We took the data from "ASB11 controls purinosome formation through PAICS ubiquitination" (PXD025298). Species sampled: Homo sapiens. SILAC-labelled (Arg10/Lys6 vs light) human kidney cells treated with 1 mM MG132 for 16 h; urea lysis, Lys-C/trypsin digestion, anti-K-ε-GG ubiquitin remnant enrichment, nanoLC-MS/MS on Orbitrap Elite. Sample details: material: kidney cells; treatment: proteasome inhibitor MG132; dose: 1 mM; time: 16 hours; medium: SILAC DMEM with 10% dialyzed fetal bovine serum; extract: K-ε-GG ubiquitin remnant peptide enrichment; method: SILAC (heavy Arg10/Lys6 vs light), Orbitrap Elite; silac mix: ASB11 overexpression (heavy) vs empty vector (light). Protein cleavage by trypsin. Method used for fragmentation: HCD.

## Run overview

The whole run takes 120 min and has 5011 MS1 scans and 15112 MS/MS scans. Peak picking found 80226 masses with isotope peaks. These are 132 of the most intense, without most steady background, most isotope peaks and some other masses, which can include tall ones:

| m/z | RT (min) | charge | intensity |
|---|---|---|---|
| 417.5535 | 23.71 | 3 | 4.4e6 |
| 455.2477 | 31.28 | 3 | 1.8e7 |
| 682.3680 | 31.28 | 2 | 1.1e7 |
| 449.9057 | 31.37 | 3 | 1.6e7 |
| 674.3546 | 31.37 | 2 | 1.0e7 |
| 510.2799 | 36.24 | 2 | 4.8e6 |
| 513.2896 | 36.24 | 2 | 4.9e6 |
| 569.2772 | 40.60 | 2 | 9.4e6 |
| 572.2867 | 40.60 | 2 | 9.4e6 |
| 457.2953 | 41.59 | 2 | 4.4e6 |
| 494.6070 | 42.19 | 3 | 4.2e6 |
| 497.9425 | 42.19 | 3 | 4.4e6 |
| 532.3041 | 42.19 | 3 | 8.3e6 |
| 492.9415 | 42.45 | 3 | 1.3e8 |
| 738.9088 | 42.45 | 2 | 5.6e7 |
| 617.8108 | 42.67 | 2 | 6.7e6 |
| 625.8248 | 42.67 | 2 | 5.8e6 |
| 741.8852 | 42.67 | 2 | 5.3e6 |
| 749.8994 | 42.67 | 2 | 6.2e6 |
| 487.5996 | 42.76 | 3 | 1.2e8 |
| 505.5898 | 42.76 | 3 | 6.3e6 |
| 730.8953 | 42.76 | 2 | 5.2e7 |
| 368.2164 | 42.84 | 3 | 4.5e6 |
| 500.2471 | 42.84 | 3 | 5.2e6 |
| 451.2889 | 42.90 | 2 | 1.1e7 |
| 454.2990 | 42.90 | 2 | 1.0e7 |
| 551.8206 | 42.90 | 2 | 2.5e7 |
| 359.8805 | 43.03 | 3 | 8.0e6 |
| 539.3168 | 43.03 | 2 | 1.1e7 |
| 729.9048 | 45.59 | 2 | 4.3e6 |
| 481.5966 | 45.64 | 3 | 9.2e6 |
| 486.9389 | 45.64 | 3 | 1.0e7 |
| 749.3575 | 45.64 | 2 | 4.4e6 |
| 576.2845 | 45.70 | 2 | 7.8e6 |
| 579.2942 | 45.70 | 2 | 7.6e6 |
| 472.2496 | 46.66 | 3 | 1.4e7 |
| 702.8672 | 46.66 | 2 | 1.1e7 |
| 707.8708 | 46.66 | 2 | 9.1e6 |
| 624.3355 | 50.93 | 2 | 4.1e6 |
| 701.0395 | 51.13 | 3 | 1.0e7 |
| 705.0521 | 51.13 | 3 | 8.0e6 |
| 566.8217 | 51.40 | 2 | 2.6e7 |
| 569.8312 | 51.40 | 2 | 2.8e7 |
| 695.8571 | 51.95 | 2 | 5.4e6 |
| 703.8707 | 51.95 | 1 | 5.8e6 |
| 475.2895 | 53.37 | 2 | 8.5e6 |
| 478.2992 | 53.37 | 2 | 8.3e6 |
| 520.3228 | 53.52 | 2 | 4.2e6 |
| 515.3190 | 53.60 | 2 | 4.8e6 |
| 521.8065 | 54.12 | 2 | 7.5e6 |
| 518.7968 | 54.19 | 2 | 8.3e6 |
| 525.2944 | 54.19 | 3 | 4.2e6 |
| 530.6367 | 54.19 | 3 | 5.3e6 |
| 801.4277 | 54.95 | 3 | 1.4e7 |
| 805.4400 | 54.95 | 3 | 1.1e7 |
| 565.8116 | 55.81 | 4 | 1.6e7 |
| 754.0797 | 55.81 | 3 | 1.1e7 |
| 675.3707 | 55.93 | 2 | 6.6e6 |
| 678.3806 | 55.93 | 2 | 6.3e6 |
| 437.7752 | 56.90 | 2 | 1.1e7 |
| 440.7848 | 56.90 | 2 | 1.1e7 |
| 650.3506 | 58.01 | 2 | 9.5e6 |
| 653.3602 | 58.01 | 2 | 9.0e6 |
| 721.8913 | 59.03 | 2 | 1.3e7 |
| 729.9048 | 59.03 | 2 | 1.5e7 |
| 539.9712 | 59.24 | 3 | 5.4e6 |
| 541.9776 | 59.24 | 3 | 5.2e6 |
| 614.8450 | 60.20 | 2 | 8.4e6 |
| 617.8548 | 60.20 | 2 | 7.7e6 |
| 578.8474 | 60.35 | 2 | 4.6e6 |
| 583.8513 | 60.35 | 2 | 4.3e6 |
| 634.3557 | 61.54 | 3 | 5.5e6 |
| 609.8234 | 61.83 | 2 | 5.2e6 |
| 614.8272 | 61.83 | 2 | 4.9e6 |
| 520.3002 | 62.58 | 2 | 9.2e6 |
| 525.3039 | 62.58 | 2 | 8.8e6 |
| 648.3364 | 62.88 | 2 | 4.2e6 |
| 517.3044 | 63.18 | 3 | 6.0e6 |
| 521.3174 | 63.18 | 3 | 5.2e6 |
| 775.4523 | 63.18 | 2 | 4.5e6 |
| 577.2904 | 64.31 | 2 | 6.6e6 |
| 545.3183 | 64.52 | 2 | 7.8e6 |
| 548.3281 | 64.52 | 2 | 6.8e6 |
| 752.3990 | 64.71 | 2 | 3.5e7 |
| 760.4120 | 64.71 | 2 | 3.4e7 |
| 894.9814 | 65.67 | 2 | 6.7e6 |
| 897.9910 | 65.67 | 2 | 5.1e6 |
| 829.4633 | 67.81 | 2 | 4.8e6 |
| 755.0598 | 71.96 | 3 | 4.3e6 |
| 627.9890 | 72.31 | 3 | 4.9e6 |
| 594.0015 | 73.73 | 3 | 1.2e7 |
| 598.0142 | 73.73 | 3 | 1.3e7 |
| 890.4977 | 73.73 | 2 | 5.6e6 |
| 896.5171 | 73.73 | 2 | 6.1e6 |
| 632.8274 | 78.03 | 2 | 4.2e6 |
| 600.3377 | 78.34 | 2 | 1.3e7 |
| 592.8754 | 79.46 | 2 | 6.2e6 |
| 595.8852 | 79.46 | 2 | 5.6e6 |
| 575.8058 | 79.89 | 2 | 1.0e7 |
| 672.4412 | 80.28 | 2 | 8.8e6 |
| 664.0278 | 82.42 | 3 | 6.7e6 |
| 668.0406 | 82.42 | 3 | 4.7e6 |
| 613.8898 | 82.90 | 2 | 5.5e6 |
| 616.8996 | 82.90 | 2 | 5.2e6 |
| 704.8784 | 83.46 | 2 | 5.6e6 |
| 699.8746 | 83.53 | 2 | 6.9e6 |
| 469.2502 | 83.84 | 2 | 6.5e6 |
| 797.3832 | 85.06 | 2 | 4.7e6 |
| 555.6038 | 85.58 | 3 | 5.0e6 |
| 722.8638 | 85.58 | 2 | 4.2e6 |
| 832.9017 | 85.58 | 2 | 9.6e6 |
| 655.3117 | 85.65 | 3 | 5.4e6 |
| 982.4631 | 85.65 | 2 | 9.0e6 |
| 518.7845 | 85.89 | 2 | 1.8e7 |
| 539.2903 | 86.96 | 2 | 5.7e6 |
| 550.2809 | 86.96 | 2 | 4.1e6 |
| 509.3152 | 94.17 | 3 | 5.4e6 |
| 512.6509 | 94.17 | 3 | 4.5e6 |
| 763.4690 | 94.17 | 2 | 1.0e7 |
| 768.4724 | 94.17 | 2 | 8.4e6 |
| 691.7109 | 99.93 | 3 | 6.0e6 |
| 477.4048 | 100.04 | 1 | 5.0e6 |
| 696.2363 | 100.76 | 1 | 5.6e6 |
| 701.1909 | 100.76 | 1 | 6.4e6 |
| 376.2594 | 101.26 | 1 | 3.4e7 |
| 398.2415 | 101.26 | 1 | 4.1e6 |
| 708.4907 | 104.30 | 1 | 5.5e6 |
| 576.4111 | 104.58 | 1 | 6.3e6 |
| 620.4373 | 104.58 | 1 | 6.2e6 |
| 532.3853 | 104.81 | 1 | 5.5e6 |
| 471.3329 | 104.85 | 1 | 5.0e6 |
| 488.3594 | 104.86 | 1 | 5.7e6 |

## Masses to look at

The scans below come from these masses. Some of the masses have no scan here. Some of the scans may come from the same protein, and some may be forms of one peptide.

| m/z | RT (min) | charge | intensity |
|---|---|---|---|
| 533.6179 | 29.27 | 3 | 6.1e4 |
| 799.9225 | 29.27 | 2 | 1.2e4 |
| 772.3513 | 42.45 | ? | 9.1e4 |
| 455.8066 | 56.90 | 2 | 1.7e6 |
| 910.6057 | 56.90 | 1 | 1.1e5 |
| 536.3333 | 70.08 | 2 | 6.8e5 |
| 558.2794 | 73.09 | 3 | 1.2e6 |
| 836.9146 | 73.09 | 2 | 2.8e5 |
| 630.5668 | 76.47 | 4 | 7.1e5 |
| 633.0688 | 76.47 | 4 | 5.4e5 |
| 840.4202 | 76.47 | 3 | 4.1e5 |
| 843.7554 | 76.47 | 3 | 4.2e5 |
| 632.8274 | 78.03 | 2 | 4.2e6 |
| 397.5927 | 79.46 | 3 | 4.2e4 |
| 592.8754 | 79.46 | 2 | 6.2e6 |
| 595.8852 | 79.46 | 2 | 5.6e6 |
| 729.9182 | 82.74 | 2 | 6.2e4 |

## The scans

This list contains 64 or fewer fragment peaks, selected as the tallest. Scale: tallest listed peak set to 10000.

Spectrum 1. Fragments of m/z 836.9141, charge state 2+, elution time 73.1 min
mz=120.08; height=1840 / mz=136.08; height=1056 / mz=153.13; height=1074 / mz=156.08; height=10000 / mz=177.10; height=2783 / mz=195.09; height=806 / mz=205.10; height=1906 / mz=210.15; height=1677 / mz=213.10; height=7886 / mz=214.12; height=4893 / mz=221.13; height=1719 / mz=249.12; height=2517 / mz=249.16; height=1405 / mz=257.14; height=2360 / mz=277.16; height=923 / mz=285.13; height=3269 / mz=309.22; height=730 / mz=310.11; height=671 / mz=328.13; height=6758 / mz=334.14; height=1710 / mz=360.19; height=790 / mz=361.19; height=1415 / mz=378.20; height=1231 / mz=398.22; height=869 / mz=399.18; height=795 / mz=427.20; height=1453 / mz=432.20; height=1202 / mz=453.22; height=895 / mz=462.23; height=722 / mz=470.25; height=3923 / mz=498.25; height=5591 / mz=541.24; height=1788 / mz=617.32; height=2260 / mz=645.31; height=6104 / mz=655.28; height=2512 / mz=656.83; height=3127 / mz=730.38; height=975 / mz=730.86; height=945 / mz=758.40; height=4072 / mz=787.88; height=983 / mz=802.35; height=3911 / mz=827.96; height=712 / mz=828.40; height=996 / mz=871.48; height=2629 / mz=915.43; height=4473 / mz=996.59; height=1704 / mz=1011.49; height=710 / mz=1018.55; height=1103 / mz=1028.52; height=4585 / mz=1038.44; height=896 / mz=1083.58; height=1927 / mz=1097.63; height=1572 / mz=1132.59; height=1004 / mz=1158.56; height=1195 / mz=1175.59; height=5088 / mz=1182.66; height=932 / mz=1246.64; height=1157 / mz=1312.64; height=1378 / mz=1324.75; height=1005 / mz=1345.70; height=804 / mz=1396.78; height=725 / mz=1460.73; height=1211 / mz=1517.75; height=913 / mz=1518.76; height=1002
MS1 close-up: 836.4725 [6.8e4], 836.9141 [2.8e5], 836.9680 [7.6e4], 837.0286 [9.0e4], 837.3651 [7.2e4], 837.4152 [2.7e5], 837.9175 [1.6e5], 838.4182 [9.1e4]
Peak labels: 120.08 F immonium, 156.08 y1, 195.09 y2-H2O, 213.10 y2, 214.12 b2, 257.14 internal FH-CO, 285.13 internal FH, 310.11 y3-H2O, 328.13 y3, 361.19 b3, 398.22 internal HFI, 399.18 internal NFH, 427.20 y4, 432.20 internal FHF, 470.25 a4, 498.25 b4, 541.24 y5, 617.32 a5, 645.31 b5, 655.28 y6, 656.83 y11++, 758.40 b6, 802.35 y7, 828.40 p-NH3++, 871.48 b7, 915.43 y8, 1011.49 y9-NH3, 1018.55 b8, 1028.52 y9, 1132.59 b9, 1158.56 y10-NH3, 1175.59 y10, 1246.64 b10, 1312.64 y11, 1345.70 b11, 1460.73 b12, 1517.75 b13, 1518.76 b13 isotope
Shortlist:
1. VNFHFILFNNVDGH | 99%
From: Ubiquitin carboxyl-terminal hydrolase isozyme L1 (UCHL1, P09936)

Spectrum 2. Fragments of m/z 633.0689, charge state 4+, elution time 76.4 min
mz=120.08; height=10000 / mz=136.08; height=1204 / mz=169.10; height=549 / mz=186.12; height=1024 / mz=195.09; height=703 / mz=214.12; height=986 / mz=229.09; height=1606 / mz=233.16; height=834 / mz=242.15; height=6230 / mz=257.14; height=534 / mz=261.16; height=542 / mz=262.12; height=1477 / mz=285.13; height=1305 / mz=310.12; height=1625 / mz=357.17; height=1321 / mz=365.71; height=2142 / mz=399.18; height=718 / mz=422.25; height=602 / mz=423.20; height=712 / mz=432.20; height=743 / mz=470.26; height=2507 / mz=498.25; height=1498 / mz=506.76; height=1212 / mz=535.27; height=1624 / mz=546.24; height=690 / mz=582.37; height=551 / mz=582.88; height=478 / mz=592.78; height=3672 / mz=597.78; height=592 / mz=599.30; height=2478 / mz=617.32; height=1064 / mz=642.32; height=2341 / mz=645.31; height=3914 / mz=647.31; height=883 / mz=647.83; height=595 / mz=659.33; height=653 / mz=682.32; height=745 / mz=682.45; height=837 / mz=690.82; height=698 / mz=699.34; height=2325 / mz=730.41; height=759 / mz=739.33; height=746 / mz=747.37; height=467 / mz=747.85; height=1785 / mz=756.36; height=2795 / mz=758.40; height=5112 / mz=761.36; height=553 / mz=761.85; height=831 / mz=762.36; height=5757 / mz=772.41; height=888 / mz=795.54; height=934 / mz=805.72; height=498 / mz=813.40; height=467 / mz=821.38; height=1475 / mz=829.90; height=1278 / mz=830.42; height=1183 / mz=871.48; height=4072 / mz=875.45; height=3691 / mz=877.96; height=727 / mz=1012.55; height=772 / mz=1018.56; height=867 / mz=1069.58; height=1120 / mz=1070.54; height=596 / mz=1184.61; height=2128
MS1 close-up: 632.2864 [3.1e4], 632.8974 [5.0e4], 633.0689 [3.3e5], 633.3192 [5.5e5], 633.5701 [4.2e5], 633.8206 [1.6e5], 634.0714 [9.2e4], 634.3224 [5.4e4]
Against scan 1, the neutral mass is about 856.43 Da heavier. Recurring here: scan 1's b2, b4, b5, b6 and b7.
Peak labels: 120.08 F immonium, 136.08 Y immonium, 186.12 a2, 195.09 internal GH, 214.12 b2, 229.09 internal NN, 233.16 internal FI-CO, 242.15 y2, 257.14 internal FH-CO, 261.16 internal FI, 262.12 internal NF, 285.13 internal FH, 310.12 internal DGH, 357.17 y3, 399.18 internal NFH, 423.20 internal DGHL, 432.20 internal FHF, 470.26 y4, 498.25 b4, 506.76 y8++, 535.27 y9++, 546.24 internal NFHF, 592.78 y10++, 599.30 y5, 617.32 a5, 642.32 y11++, 645.31 b5, 690.82 y12-NH3++, 699.34 y12++, 730.41 a6, 747.85 y13-NH3++, 756.36 y13++, 758.40 b6, 762.36 y6, 821.38 y14-NH3++, 829.90 y14++, 871.48 b7, 875.45 y7
Shortlist:
1. VNFHFILFNNVDGHLYELDGR(+10.01) | 99%
From: Ubiquitin carboxyl-terminal hydrolase isozyme L1 (UCHL1, P09936)

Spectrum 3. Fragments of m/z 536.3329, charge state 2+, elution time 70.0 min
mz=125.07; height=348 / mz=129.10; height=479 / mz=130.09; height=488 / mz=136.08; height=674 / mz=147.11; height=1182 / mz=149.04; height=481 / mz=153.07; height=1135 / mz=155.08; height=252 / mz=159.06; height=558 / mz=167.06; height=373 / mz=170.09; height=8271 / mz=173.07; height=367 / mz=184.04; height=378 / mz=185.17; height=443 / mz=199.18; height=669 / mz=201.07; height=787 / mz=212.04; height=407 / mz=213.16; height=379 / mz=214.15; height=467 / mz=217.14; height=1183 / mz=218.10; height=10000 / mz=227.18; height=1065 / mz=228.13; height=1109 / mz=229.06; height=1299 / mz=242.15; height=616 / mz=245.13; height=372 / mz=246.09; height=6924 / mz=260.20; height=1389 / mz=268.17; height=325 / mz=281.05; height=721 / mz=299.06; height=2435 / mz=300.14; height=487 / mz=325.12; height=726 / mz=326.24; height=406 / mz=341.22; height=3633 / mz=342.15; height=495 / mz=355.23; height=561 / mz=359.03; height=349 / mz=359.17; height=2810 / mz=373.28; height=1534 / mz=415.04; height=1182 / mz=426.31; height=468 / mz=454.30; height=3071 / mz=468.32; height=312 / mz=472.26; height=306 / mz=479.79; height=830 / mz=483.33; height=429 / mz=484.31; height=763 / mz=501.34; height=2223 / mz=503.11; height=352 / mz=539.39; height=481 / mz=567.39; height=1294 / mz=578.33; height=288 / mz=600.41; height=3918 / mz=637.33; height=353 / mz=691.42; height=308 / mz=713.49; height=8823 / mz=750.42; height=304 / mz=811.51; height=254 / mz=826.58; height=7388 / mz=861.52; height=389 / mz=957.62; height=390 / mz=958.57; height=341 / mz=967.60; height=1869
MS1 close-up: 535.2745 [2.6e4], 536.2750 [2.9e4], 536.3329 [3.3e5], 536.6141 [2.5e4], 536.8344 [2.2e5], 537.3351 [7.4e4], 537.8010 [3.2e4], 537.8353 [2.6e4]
Peak labels: 129.10 y1-H2O, 130.09 y1-NH3, 147.11 y1, 185.17 internal LV-CO, 199.18 internal IL-CO, 213.16 internal LV, 214.15 internal QI-CO, 217.14 internal MI-CO, 218.10 a2, 227.18 internal IL, 228.13 internal VQ, 229.06 b2-NH3, 242.15 internal QI, 245.13 internal MI, 246.09 b2, 260.20 y2, 326.24 internal ILV, 341.22 internal LVQ, 342.15 b3-NH3, 355.23 internal QIL, 359.17 b3, 373.28 y3, 454.30 internal ILVQ, 472.26 b4, 483.33 y4-H2O, 484.31 y4-NH3, 501.34 y4, 600.41 y5, 713.49 y6, 826.58 y7, 957.62 y8
Shortlist:
1. NMILVQILK | 99%
From: Exportin-1 (XPO1, O14980)

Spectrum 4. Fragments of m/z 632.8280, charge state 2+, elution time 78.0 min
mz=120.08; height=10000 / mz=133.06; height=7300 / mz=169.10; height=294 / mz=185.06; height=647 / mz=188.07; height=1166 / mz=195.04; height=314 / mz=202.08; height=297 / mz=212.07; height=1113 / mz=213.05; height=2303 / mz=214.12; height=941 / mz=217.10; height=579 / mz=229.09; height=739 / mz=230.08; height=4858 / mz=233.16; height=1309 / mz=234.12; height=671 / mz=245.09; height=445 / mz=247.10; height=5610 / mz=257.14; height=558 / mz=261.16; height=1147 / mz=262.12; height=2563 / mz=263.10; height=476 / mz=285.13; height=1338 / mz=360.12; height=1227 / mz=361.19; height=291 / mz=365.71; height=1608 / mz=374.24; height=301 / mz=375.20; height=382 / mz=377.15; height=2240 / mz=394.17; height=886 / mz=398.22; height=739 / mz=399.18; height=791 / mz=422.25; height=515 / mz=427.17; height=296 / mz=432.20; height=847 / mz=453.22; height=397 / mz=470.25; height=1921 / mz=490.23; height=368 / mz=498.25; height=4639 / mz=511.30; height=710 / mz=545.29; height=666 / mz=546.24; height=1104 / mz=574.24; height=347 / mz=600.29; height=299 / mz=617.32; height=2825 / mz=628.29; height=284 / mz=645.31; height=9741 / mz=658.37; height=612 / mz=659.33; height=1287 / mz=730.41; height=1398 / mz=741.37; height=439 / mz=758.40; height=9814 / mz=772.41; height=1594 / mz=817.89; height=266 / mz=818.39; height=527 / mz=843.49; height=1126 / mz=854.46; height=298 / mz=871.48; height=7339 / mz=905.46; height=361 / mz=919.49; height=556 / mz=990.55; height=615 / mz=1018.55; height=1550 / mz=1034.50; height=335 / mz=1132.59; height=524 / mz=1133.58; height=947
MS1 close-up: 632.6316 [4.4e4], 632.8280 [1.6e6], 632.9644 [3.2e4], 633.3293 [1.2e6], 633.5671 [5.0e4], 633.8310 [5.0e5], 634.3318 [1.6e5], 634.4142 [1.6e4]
Against scan 1, this peptide measures about 408.17 Da lighter. Shared peaks include that scan's b2, b3, b4, b5, b6, b7, b8 and b9. Shifted by that mass: scan 1's y5 to 133.06 (y1 here), y6 to 247.10 (y2 here), y7 to 394.17 (y3 here).
Peak labels: 120.08 F immonium, 133.06 y1, 214.12 b2, 229.09 y2-H2O, 230.08 y2-NH3, 233.16 internal FI-CO, 234.12 internal NF-CO, 247.10 y2, 257.14 internal FH-CO, 261.16 internal FI, 262.12 internal NF, 285.13 internal FH, 361.19 b3, 374.24 internal FIL, 375.20 internal LFN, 377.15 y3-NH3, 394.17 y3, 398.22 internal HFI, 399.18 internal NFH, 432.20 internal FHF, 470.25 a4, 490.23 y4-NH3, 498.25 b4, 511.30 internal HFIL, 545.29 internal FHFI, 546.24 internal NFHF, 617.32 a5, 628.29 b5-NH3, 645.31 b5, 730.41 a6, 741.37 b6-NH3, 758.40 b6, 843.49 a7, 854.46 b7-NH3, 871.48 b7, 990.55 a8, 1018.55 b8, 1034.50 y8-NH3, 1132.59 b9
Shortlist:
1. VNFHFILFNN | 99%
From: Ubiquitin carboxyl-terminal hydrolase isozyme L1 (UCHL1, P09936)

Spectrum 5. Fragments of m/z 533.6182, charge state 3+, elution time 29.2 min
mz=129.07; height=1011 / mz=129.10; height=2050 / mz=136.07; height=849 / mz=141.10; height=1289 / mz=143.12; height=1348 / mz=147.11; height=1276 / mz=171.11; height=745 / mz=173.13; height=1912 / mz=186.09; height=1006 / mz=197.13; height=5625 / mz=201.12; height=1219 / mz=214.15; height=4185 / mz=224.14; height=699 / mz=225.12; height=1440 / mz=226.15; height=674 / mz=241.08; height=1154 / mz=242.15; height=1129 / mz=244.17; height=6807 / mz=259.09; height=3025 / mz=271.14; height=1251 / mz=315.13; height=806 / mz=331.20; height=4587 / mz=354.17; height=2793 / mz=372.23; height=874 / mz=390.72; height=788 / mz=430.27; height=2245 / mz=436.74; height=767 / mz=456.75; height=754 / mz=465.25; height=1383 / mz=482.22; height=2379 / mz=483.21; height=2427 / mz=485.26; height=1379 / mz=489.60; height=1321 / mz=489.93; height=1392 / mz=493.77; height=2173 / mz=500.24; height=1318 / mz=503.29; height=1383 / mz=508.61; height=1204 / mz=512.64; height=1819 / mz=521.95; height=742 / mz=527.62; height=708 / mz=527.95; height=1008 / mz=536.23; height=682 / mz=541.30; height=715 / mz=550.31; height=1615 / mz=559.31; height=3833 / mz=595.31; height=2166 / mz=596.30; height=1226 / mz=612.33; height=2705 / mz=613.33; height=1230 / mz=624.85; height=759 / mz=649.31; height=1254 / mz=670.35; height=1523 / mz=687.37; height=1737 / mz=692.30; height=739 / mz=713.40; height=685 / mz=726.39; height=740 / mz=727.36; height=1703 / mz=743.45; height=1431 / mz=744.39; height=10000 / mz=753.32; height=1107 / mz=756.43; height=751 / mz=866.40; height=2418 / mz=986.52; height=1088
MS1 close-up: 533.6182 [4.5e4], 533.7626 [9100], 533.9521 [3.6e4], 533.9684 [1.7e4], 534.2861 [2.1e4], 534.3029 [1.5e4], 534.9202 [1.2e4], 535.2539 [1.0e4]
Peak labels: 129.10 y1-H2O, 147.11 y1, 186.09 internal GQ, 214.15 a2, 224.14 b2-H2O, 225.12 b2-NH3, 226.15 y2-H2O, 241.08 internal EE-H2O, 242.15 b2, 244.17 y2, 259.09 internal EE, 315.13 internal GQE, 331.20 y3, 354.17 b3-NH3, 430.27 y4, 456.75 b7++, 482.22 b4-H2O, 483.21 b4-NH3, 485.26 internal IEEL, 493.77 y8++, 500.24 b4, 527.62 p-H2O+++, 527.95 p-H2O+++ isotope, 541.30 y5-H2O, 550.31 y9++, 559.31 y5, 595.31 b5-H2O, 687.37 y6, 727.36 y7-NH3, 744.39 y7, 986.52 y8
Shortlist:
1. QIEELK(+114.04)GQEVSPK | 99%
From: Ubiquitin carboxyl-terminal hydrolase isozyme L1 (UCHL1, P09936)

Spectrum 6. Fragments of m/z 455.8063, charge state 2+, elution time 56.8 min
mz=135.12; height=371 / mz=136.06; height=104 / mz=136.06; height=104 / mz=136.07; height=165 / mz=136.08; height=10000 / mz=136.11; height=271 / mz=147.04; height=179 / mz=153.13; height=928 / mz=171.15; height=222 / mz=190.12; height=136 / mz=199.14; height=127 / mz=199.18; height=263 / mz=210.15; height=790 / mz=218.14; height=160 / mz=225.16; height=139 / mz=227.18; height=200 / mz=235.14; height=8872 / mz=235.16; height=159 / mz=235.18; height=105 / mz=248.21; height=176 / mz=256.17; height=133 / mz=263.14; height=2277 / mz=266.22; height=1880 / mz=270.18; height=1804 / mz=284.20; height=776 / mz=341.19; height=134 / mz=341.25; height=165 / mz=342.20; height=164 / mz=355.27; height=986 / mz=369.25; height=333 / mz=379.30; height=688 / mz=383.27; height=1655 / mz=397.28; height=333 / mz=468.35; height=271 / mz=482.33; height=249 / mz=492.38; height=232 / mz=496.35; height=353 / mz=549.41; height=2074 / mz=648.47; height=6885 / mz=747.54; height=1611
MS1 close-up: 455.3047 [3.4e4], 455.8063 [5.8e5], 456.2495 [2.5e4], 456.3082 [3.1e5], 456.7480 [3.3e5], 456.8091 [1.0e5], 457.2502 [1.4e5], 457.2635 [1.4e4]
Peak labels: 135.12 y1-H2O, 136.08 Y immonium, 136.11 y1-NH3, 153.13 y1, 171.15 internal VV-CO, 199.14 internal VV, 199.18 internal LI-CO, 227.18 internal LI, 235.14 a2, 248.21 y2-H2O, 256.17 internal VVG, 263.14 b2, 266.22 y2, 270.18 internal VGL, 284.20 internal GLI, 369.25 internal VVGL, 379.30 y3, 383.27 internal VGLI, 397.28 internal GLII, 492.38 y4, 549.41 y5, 648.47 y6, 747.54 y7
Shortlist:
1. YVVGLIIK(+6.02) | 99%
From: Exportin-1 (XPO1, O14980)

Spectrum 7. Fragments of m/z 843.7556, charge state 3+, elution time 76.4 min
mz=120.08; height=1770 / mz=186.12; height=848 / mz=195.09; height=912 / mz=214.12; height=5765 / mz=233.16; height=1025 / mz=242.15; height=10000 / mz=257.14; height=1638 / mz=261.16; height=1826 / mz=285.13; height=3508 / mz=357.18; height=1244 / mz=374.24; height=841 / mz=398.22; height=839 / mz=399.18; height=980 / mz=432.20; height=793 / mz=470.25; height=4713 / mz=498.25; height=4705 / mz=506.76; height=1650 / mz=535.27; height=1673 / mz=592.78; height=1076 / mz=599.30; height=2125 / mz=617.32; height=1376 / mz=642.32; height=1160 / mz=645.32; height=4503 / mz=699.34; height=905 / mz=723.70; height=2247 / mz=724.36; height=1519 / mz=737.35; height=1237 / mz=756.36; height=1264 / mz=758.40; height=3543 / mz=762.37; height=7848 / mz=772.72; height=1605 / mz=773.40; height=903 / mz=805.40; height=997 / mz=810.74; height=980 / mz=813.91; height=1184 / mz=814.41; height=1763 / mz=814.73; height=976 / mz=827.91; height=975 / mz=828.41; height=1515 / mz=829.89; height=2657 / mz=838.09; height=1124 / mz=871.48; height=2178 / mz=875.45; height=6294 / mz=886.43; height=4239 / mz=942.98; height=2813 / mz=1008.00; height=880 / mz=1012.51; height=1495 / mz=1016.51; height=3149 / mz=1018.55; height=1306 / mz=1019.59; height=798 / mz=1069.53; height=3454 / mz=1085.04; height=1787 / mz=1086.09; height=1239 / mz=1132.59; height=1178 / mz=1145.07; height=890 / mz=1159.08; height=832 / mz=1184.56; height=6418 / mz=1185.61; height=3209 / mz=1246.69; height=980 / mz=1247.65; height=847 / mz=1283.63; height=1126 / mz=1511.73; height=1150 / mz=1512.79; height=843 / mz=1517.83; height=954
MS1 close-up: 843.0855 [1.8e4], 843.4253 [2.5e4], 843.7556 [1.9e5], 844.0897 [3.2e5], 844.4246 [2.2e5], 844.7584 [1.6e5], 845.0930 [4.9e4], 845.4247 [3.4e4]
The same neutral mass as scan 2, at another charge and at about the same time. The peaks in common include that scan's y7, y8++, y9++, y10++, y11++, y12++, y13++ and y14++.
Peak labels: 120.08 F immonium, 186.12 a2, 195.09 internal GH, 214.12 b2, 233.16 internal FI-CO, 242.15 y2, 257.14 internal FH-CO, 261.16 internal FI, 285.13 internal FH, 357.18 y3, 374.24 internal FIL, 398.22 internal HFI, 399.18 internal NFH, 432.20 internal FHF, 470.25 a4, 498.25 b4, 506.76 y8++, 535.27 y9++, 592.78 y10++, 599.30 y5, 617.32 a5, 642.32 y11++, 645.32 b5, 699.34 y12++, 723.70 y18+++, 756.36 y13++, 758.40 b6, 762.37 y6, 772.72 y19+++, 810.74 y20+++, 827.91 b14++, 828.41 b14++ isotope, 829.89 y14++, 838.09 p-NH3+++, 871.48 b7, 875.45 y7, 886.43 y15++, 942.98 y16++, 1008.00 y17-NH3++, 1012.51 y8, 1016.51 y17++, 1018.55 b8, 1069.53 y9, 1085.04 y18++, 1132.59 b9, 1184.56 y10, 1283.63 y11
Shortlist:
1. VNFHFILFNNVDGHLYELDGR(+10.01) | 99%
From: Ubiquitin carboxyl-terminal hydrolase isozyme L1 (UCHL1, P09936)

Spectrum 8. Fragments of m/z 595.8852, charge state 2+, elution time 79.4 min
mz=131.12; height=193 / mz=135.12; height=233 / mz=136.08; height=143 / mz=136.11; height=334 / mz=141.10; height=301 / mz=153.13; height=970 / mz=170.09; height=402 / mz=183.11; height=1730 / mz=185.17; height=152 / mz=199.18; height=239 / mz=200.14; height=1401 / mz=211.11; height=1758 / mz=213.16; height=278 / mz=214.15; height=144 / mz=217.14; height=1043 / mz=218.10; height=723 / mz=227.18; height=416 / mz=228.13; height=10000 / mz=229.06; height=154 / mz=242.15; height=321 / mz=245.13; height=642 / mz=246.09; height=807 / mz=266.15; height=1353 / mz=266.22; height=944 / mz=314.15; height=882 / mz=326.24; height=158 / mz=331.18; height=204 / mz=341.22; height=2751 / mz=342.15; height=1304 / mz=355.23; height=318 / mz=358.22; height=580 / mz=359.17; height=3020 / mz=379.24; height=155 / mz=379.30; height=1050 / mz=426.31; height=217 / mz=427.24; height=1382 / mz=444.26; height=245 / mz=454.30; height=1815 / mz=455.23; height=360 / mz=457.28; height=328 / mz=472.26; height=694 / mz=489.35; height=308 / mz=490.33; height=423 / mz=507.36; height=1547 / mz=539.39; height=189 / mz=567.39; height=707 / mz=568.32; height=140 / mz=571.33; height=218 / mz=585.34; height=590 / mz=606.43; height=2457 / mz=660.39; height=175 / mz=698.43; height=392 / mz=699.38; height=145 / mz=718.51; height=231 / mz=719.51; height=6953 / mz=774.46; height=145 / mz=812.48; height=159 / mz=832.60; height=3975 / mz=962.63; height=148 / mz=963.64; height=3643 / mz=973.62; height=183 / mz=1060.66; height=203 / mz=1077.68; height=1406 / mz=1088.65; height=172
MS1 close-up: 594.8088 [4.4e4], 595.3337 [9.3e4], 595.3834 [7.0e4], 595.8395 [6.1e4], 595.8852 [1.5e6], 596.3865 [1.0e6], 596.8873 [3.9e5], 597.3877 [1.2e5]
Relative to scan 3, this peptide measures about 119.10 Da heavier. Moved by the same mass: that scan's y1 to 266.22 (y2 here), y2 to 379.30 (y3 here), y5 to 719.51 (y6 here), y6 to 832.60 (y7 here).
Peak labels: 135.12 y1-H2O, 136.11 y1-NH3, 153.13 y1, 185.17 internal LV-CO, 199.18 internal IL-CO, 200.14 a2, 211.11 b2-NH3, 213.16 internal LV, 214.15 internal QI-CO, 217.14 internal MI-CO, 218.10 internal NM-CO, 227.18 internal IL, 228.13 b2, 242.15 internal QI, 245.13 internal MI, 246.09 internal NM, 266.22 y2, 326.24 internal ILV, 331.18 a3, 341.22 internal LVQ, 342.15 b3-NH3, 355.23 internal QIL, 358.22 internal MIL, 359.17 b3, 379.30 y3, 444.26 a4, 454.30 internal ILVQ, 455.23 b4-NH3, 457.28 internal MILV, 472.26 b4, 489.35 y4-H2O, 490.33 y4-NH3, 507.36 y4, 585.34 b5, 606.43 y5, 719.51 y6, 812.48 b7, 832.60 y7, 963.64 y8, 1060.66 y9-NH3, 1077.68 y9
Shortlist:
1. LNMILVQILK(+6.02) | 99%
From: Exportin-1 (XPO1, O14980)

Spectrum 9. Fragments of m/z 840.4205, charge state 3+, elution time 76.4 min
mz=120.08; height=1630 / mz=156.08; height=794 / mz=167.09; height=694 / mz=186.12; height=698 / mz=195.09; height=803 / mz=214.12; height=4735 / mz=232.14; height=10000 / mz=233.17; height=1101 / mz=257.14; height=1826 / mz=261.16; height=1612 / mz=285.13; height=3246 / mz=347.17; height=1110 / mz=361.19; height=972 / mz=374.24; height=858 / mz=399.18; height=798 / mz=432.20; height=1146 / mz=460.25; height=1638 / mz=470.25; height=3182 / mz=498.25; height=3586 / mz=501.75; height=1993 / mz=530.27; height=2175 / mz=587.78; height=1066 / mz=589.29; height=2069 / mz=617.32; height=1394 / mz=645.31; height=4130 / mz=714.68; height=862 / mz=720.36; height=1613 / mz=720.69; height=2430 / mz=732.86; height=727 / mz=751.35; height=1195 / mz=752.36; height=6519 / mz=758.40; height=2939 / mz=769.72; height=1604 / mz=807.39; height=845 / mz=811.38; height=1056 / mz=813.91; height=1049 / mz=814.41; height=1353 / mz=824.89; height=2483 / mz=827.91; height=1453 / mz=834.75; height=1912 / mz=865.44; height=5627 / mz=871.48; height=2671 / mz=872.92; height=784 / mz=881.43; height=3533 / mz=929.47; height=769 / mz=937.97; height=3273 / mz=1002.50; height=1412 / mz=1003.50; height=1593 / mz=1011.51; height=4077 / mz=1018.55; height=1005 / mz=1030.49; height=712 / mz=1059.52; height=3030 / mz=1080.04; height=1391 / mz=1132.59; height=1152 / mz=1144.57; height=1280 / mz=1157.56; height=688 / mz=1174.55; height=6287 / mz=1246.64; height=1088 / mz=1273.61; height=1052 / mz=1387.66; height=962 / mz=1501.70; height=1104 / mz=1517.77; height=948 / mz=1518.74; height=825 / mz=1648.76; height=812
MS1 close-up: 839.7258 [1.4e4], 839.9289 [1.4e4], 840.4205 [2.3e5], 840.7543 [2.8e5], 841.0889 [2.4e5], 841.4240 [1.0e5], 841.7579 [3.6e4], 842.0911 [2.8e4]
Relative to scan 7, this peptide measures about 10.01 Da lighter. Shared peaks include that scan's b2, b4, b5, b6, b7, b8, b9 and b14++. Moved by the same mass: scan 7's y2 to 232.14, y3 to 347.17, y5 to 589.29, y6 to 752.36, y7 to 865.44.
Peak labels: 120.08 F immonium, 167.09 internal GH-CO, 186.12 a2, 195.09 internal GH, 214.12 b2, 232.14 y2, 233.17 internal FI-CO, 257.14 internal FH-CO, 261.16 internal FI, 285.13 internal FH, 347.17 y3, 361.19 b3, 374.24 internal FIL, 399.18 internal NFH, 432.20 internal FHF, 460.25 y4, 470.25 a4, 498.25 b4, 501.75 y8++, 530.27 y9++, 587.78 y10++, 589.29 y5, 617.32 a5, 645.31 b5, 720.36 y18+++, 720.69 y18+++ isotope, 751.35 y13++, 752.36 y6, 758.40 b6, 807.39 y20+++, 824.89 y14++, 827.91 b14++, 834.75 p-NH3+++, 865.44 y7, 871.48 b7, 872.92 y15-NH3++, 881.43 y15++, 929.47 y16-NH3++, 937.97 y16++, 1002.50 y8, 1003.50 y8 isotope, 1011.51 y17++, 1018.55 b8, 1059.52 y9, 1080.04 y18++, 1132.59 b9, 1144.57 b19++, 1174.55 y10, 1246.64 b10, 1273.61 y11, 1387.66 y12, 1501.70 y13, 1517.77 b13, 1648.76 y14
Shortlist:
1. VNFHFILFNNVDGHLYELDGR | 99%
From: Ubiquitin carboxyl-terminal hydrolase isozyme L1 (UCHL1, P09936)

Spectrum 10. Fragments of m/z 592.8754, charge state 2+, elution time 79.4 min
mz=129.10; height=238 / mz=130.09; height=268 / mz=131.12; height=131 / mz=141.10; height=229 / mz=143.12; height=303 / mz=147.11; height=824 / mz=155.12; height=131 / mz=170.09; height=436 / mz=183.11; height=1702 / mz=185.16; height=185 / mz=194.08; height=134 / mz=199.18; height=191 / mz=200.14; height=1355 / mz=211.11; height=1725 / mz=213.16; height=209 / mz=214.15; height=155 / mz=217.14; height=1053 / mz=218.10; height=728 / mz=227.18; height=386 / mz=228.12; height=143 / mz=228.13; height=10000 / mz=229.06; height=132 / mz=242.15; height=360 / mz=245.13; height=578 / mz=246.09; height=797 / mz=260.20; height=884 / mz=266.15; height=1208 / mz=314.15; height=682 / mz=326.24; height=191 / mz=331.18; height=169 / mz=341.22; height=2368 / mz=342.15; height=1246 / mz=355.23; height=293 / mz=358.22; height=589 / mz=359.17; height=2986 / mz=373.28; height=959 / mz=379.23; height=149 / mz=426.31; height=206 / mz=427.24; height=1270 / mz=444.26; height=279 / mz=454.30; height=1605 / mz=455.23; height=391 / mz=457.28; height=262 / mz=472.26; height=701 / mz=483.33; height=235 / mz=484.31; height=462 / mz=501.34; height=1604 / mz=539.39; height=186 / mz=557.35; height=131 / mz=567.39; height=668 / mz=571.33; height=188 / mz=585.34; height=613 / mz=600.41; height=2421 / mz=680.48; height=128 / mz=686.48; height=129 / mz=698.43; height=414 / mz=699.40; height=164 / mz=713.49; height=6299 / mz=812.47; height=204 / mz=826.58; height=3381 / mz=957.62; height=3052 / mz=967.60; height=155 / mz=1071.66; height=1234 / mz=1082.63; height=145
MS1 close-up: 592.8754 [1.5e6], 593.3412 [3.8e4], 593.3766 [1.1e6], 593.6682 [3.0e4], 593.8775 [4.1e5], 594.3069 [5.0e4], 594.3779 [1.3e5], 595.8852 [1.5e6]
Compared with scan 8, the neutral mass is about 6.02 Da lighter. Recurring here: scan 8's b2, b3, b4, b5 and b7. Moved by the same mass: that scan's y1 to 147.11, y2 to 260.20, y3 to 373.28, y4 to 501.34, y5 to 600.41.
Peak labels: 129.10 y1-H2O, 130.09 y1-NH3, 147.11 y1, 185.16 internal LV-CO, 199.18 internal IL-CO, 200.14 a2, 211.11 b2-NH3, 213.16 internal LV, 214.15 internal QI-CO, 217.14 internal MI-CO, 218.10 internal NM-CO, 227.18 internal IL, 228.13 b2, 242.15 internal QI, 245.13 internal MI, 246.09 internal NM, 260.20 y2, 326.24 internal ILV, 331.18 a3, 341.22 internal LVQ, 342.15 b3-NH3, 355.23 internal QIL, 358.22 internal MIL, 359.17 b3, 373.28 y3, 444.26 a4, 454.30 internal ILVQ, 455.23 b4-NH3, 457.28 internal MILV, 472.26 b4, 483.33 y4-H2O, 484.31 y4-NH3, 501.34 y4, 557.35 a5, 585.34 b5, 600.41 y5, 713.49 y6, 812.47 b7, 826.58 y7, 957.62 y8, 1071.66 y9
Shortlist:
1. LNMILVQILK | 99%
From: Exportin-1 (XPO1, O14980)

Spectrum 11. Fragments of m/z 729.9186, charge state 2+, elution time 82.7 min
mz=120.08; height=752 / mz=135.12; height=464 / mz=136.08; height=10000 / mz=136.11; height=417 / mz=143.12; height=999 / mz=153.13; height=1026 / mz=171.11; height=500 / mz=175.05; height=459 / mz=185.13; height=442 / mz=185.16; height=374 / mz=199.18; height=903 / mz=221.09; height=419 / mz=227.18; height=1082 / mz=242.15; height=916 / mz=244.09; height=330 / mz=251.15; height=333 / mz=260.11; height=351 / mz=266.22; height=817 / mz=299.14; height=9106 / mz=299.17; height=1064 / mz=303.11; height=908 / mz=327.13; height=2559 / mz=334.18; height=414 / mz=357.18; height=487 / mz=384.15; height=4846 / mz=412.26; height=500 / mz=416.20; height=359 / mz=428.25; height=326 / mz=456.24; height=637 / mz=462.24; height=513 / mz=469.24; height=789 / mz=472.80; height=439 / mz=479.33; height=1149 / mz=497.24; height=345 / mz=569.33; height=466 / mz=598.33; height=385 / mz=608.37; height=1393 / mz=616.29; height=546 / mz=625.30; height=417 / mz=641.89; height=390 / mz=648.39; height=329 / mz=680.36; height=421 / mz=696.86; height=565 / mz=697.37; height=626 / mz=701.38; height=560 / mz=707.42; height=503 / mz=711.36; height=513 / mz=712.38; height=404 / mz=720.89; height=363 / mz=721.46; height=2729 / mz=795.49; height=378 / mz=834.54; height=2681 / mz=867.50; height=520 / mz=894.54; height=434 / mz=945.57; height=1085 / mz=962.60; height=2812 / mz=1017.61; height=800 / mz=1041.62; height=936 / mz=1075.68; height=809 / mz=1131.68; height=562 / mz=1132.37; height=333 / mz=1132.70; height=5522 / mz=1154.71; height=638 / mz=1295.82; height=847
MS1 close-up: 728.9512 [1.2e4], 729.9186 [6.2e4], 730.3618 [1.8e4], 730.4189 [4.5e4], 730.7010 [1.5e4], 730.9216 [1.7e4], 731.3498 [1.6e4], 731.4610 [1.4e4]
Peak labels: 135.12 y1-H2O, 136.08 Y immonium, 136.11 y1-NH3, 143.12 internal GL-CO, 153.13 y1, 171.11 internal GL, 199.18 internal IL-CO, 221.09 internal YG, 227.18 internal IL, 242.15 internal LQ, 244.09 internal EN, 266.22 y2, 299.14 a2, 299.17 internal GLQ, 327.13 b2, 334.18 internal YGL, 357.18 internal LEN, 384.15 b3, 412.26 internal GLQI, 456.24 internal LENV, 462.24 internal YGLQ, 469.24 a4, 472.80 y8-H2O++, 479.33 y4, 497.24 b4, 608.37 y5, 625.30 b5, 721.46 y6, 834.54 y7, 945.57 y8-NH3, 962.60 y8, 1075.68 y9, 1132.70 y10
Shortlist:
1. YYGLQILENVIK(+6.02) | 99%
From: Exportin-1 (XPO1, O14980)

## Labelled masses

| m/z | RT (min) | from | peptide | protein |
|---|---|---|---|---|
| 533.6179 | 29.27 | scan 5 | QIEELK(+114.04)GQEVSPK | UCHL1 |
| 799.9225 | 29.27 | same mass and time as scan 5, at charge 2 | QIEELK(+114.04)GQEVSPK | UCHL1 |
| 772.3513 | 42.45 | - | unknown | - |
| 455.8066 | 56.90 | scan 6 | YVVGLIIK(+6.02) | XPO1 |
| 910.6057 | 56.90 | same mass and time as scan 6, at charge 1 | YVVGLIIK(+6.02) | XPO1 |
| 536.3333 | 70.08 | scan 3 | NMILVQILK | XPO1 |
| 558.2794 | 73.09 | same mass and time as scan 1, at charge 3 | VNFHFILFNNVDGH | UCHL1 |
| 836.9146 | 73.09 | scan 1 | VNFHFILFNNVDGH | UCHL1 |
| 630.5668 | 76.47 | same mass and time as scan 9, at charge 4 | VNFHFILFNNVDGHLYELDGR | UCHL1 |
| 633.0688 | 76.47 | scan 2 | VNFHFILFNNVDGHLYELDGR(+10.01) | UCHL1 |
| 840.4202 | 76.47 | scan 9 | VNFHFILFNNVDGHLYELDGR | UCHL1 |
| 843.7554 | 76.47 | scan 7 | VNFHFILFNNVDGHLYELDGR(+10.01) | UCHL1 |
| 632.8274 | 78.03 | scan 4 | VNFHFILFNN | UCHL1 |
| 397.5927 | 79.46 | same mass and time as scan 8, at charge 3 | LNMILVQILK(+6.02) | XPO1 |
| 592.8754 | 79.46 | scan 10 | LNMILVQILK | XPO1 |
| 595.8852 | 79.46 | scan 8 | LNMILVQILK(+6.02) | XPO1 |
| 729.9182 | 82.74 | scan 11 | YYGLQILENVIK(+6.02) | XPO1 |

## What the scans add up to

- Scans 1, 2, 4, 5, 7 and 9: 4 peptides of Ubiquitin carboxyl-terminal hydrolase isozyme L1 (UCHL1, P09936). These scans cover residues 66-78 and 158-178 of its 223 residues.
- Scans 3, 6, 8, 10 and 11: 4 peptides of Exportin-1 (XPO1, O14980). These scans cover residues 77-88, 105-112 and 130-139 of its 1071 residues.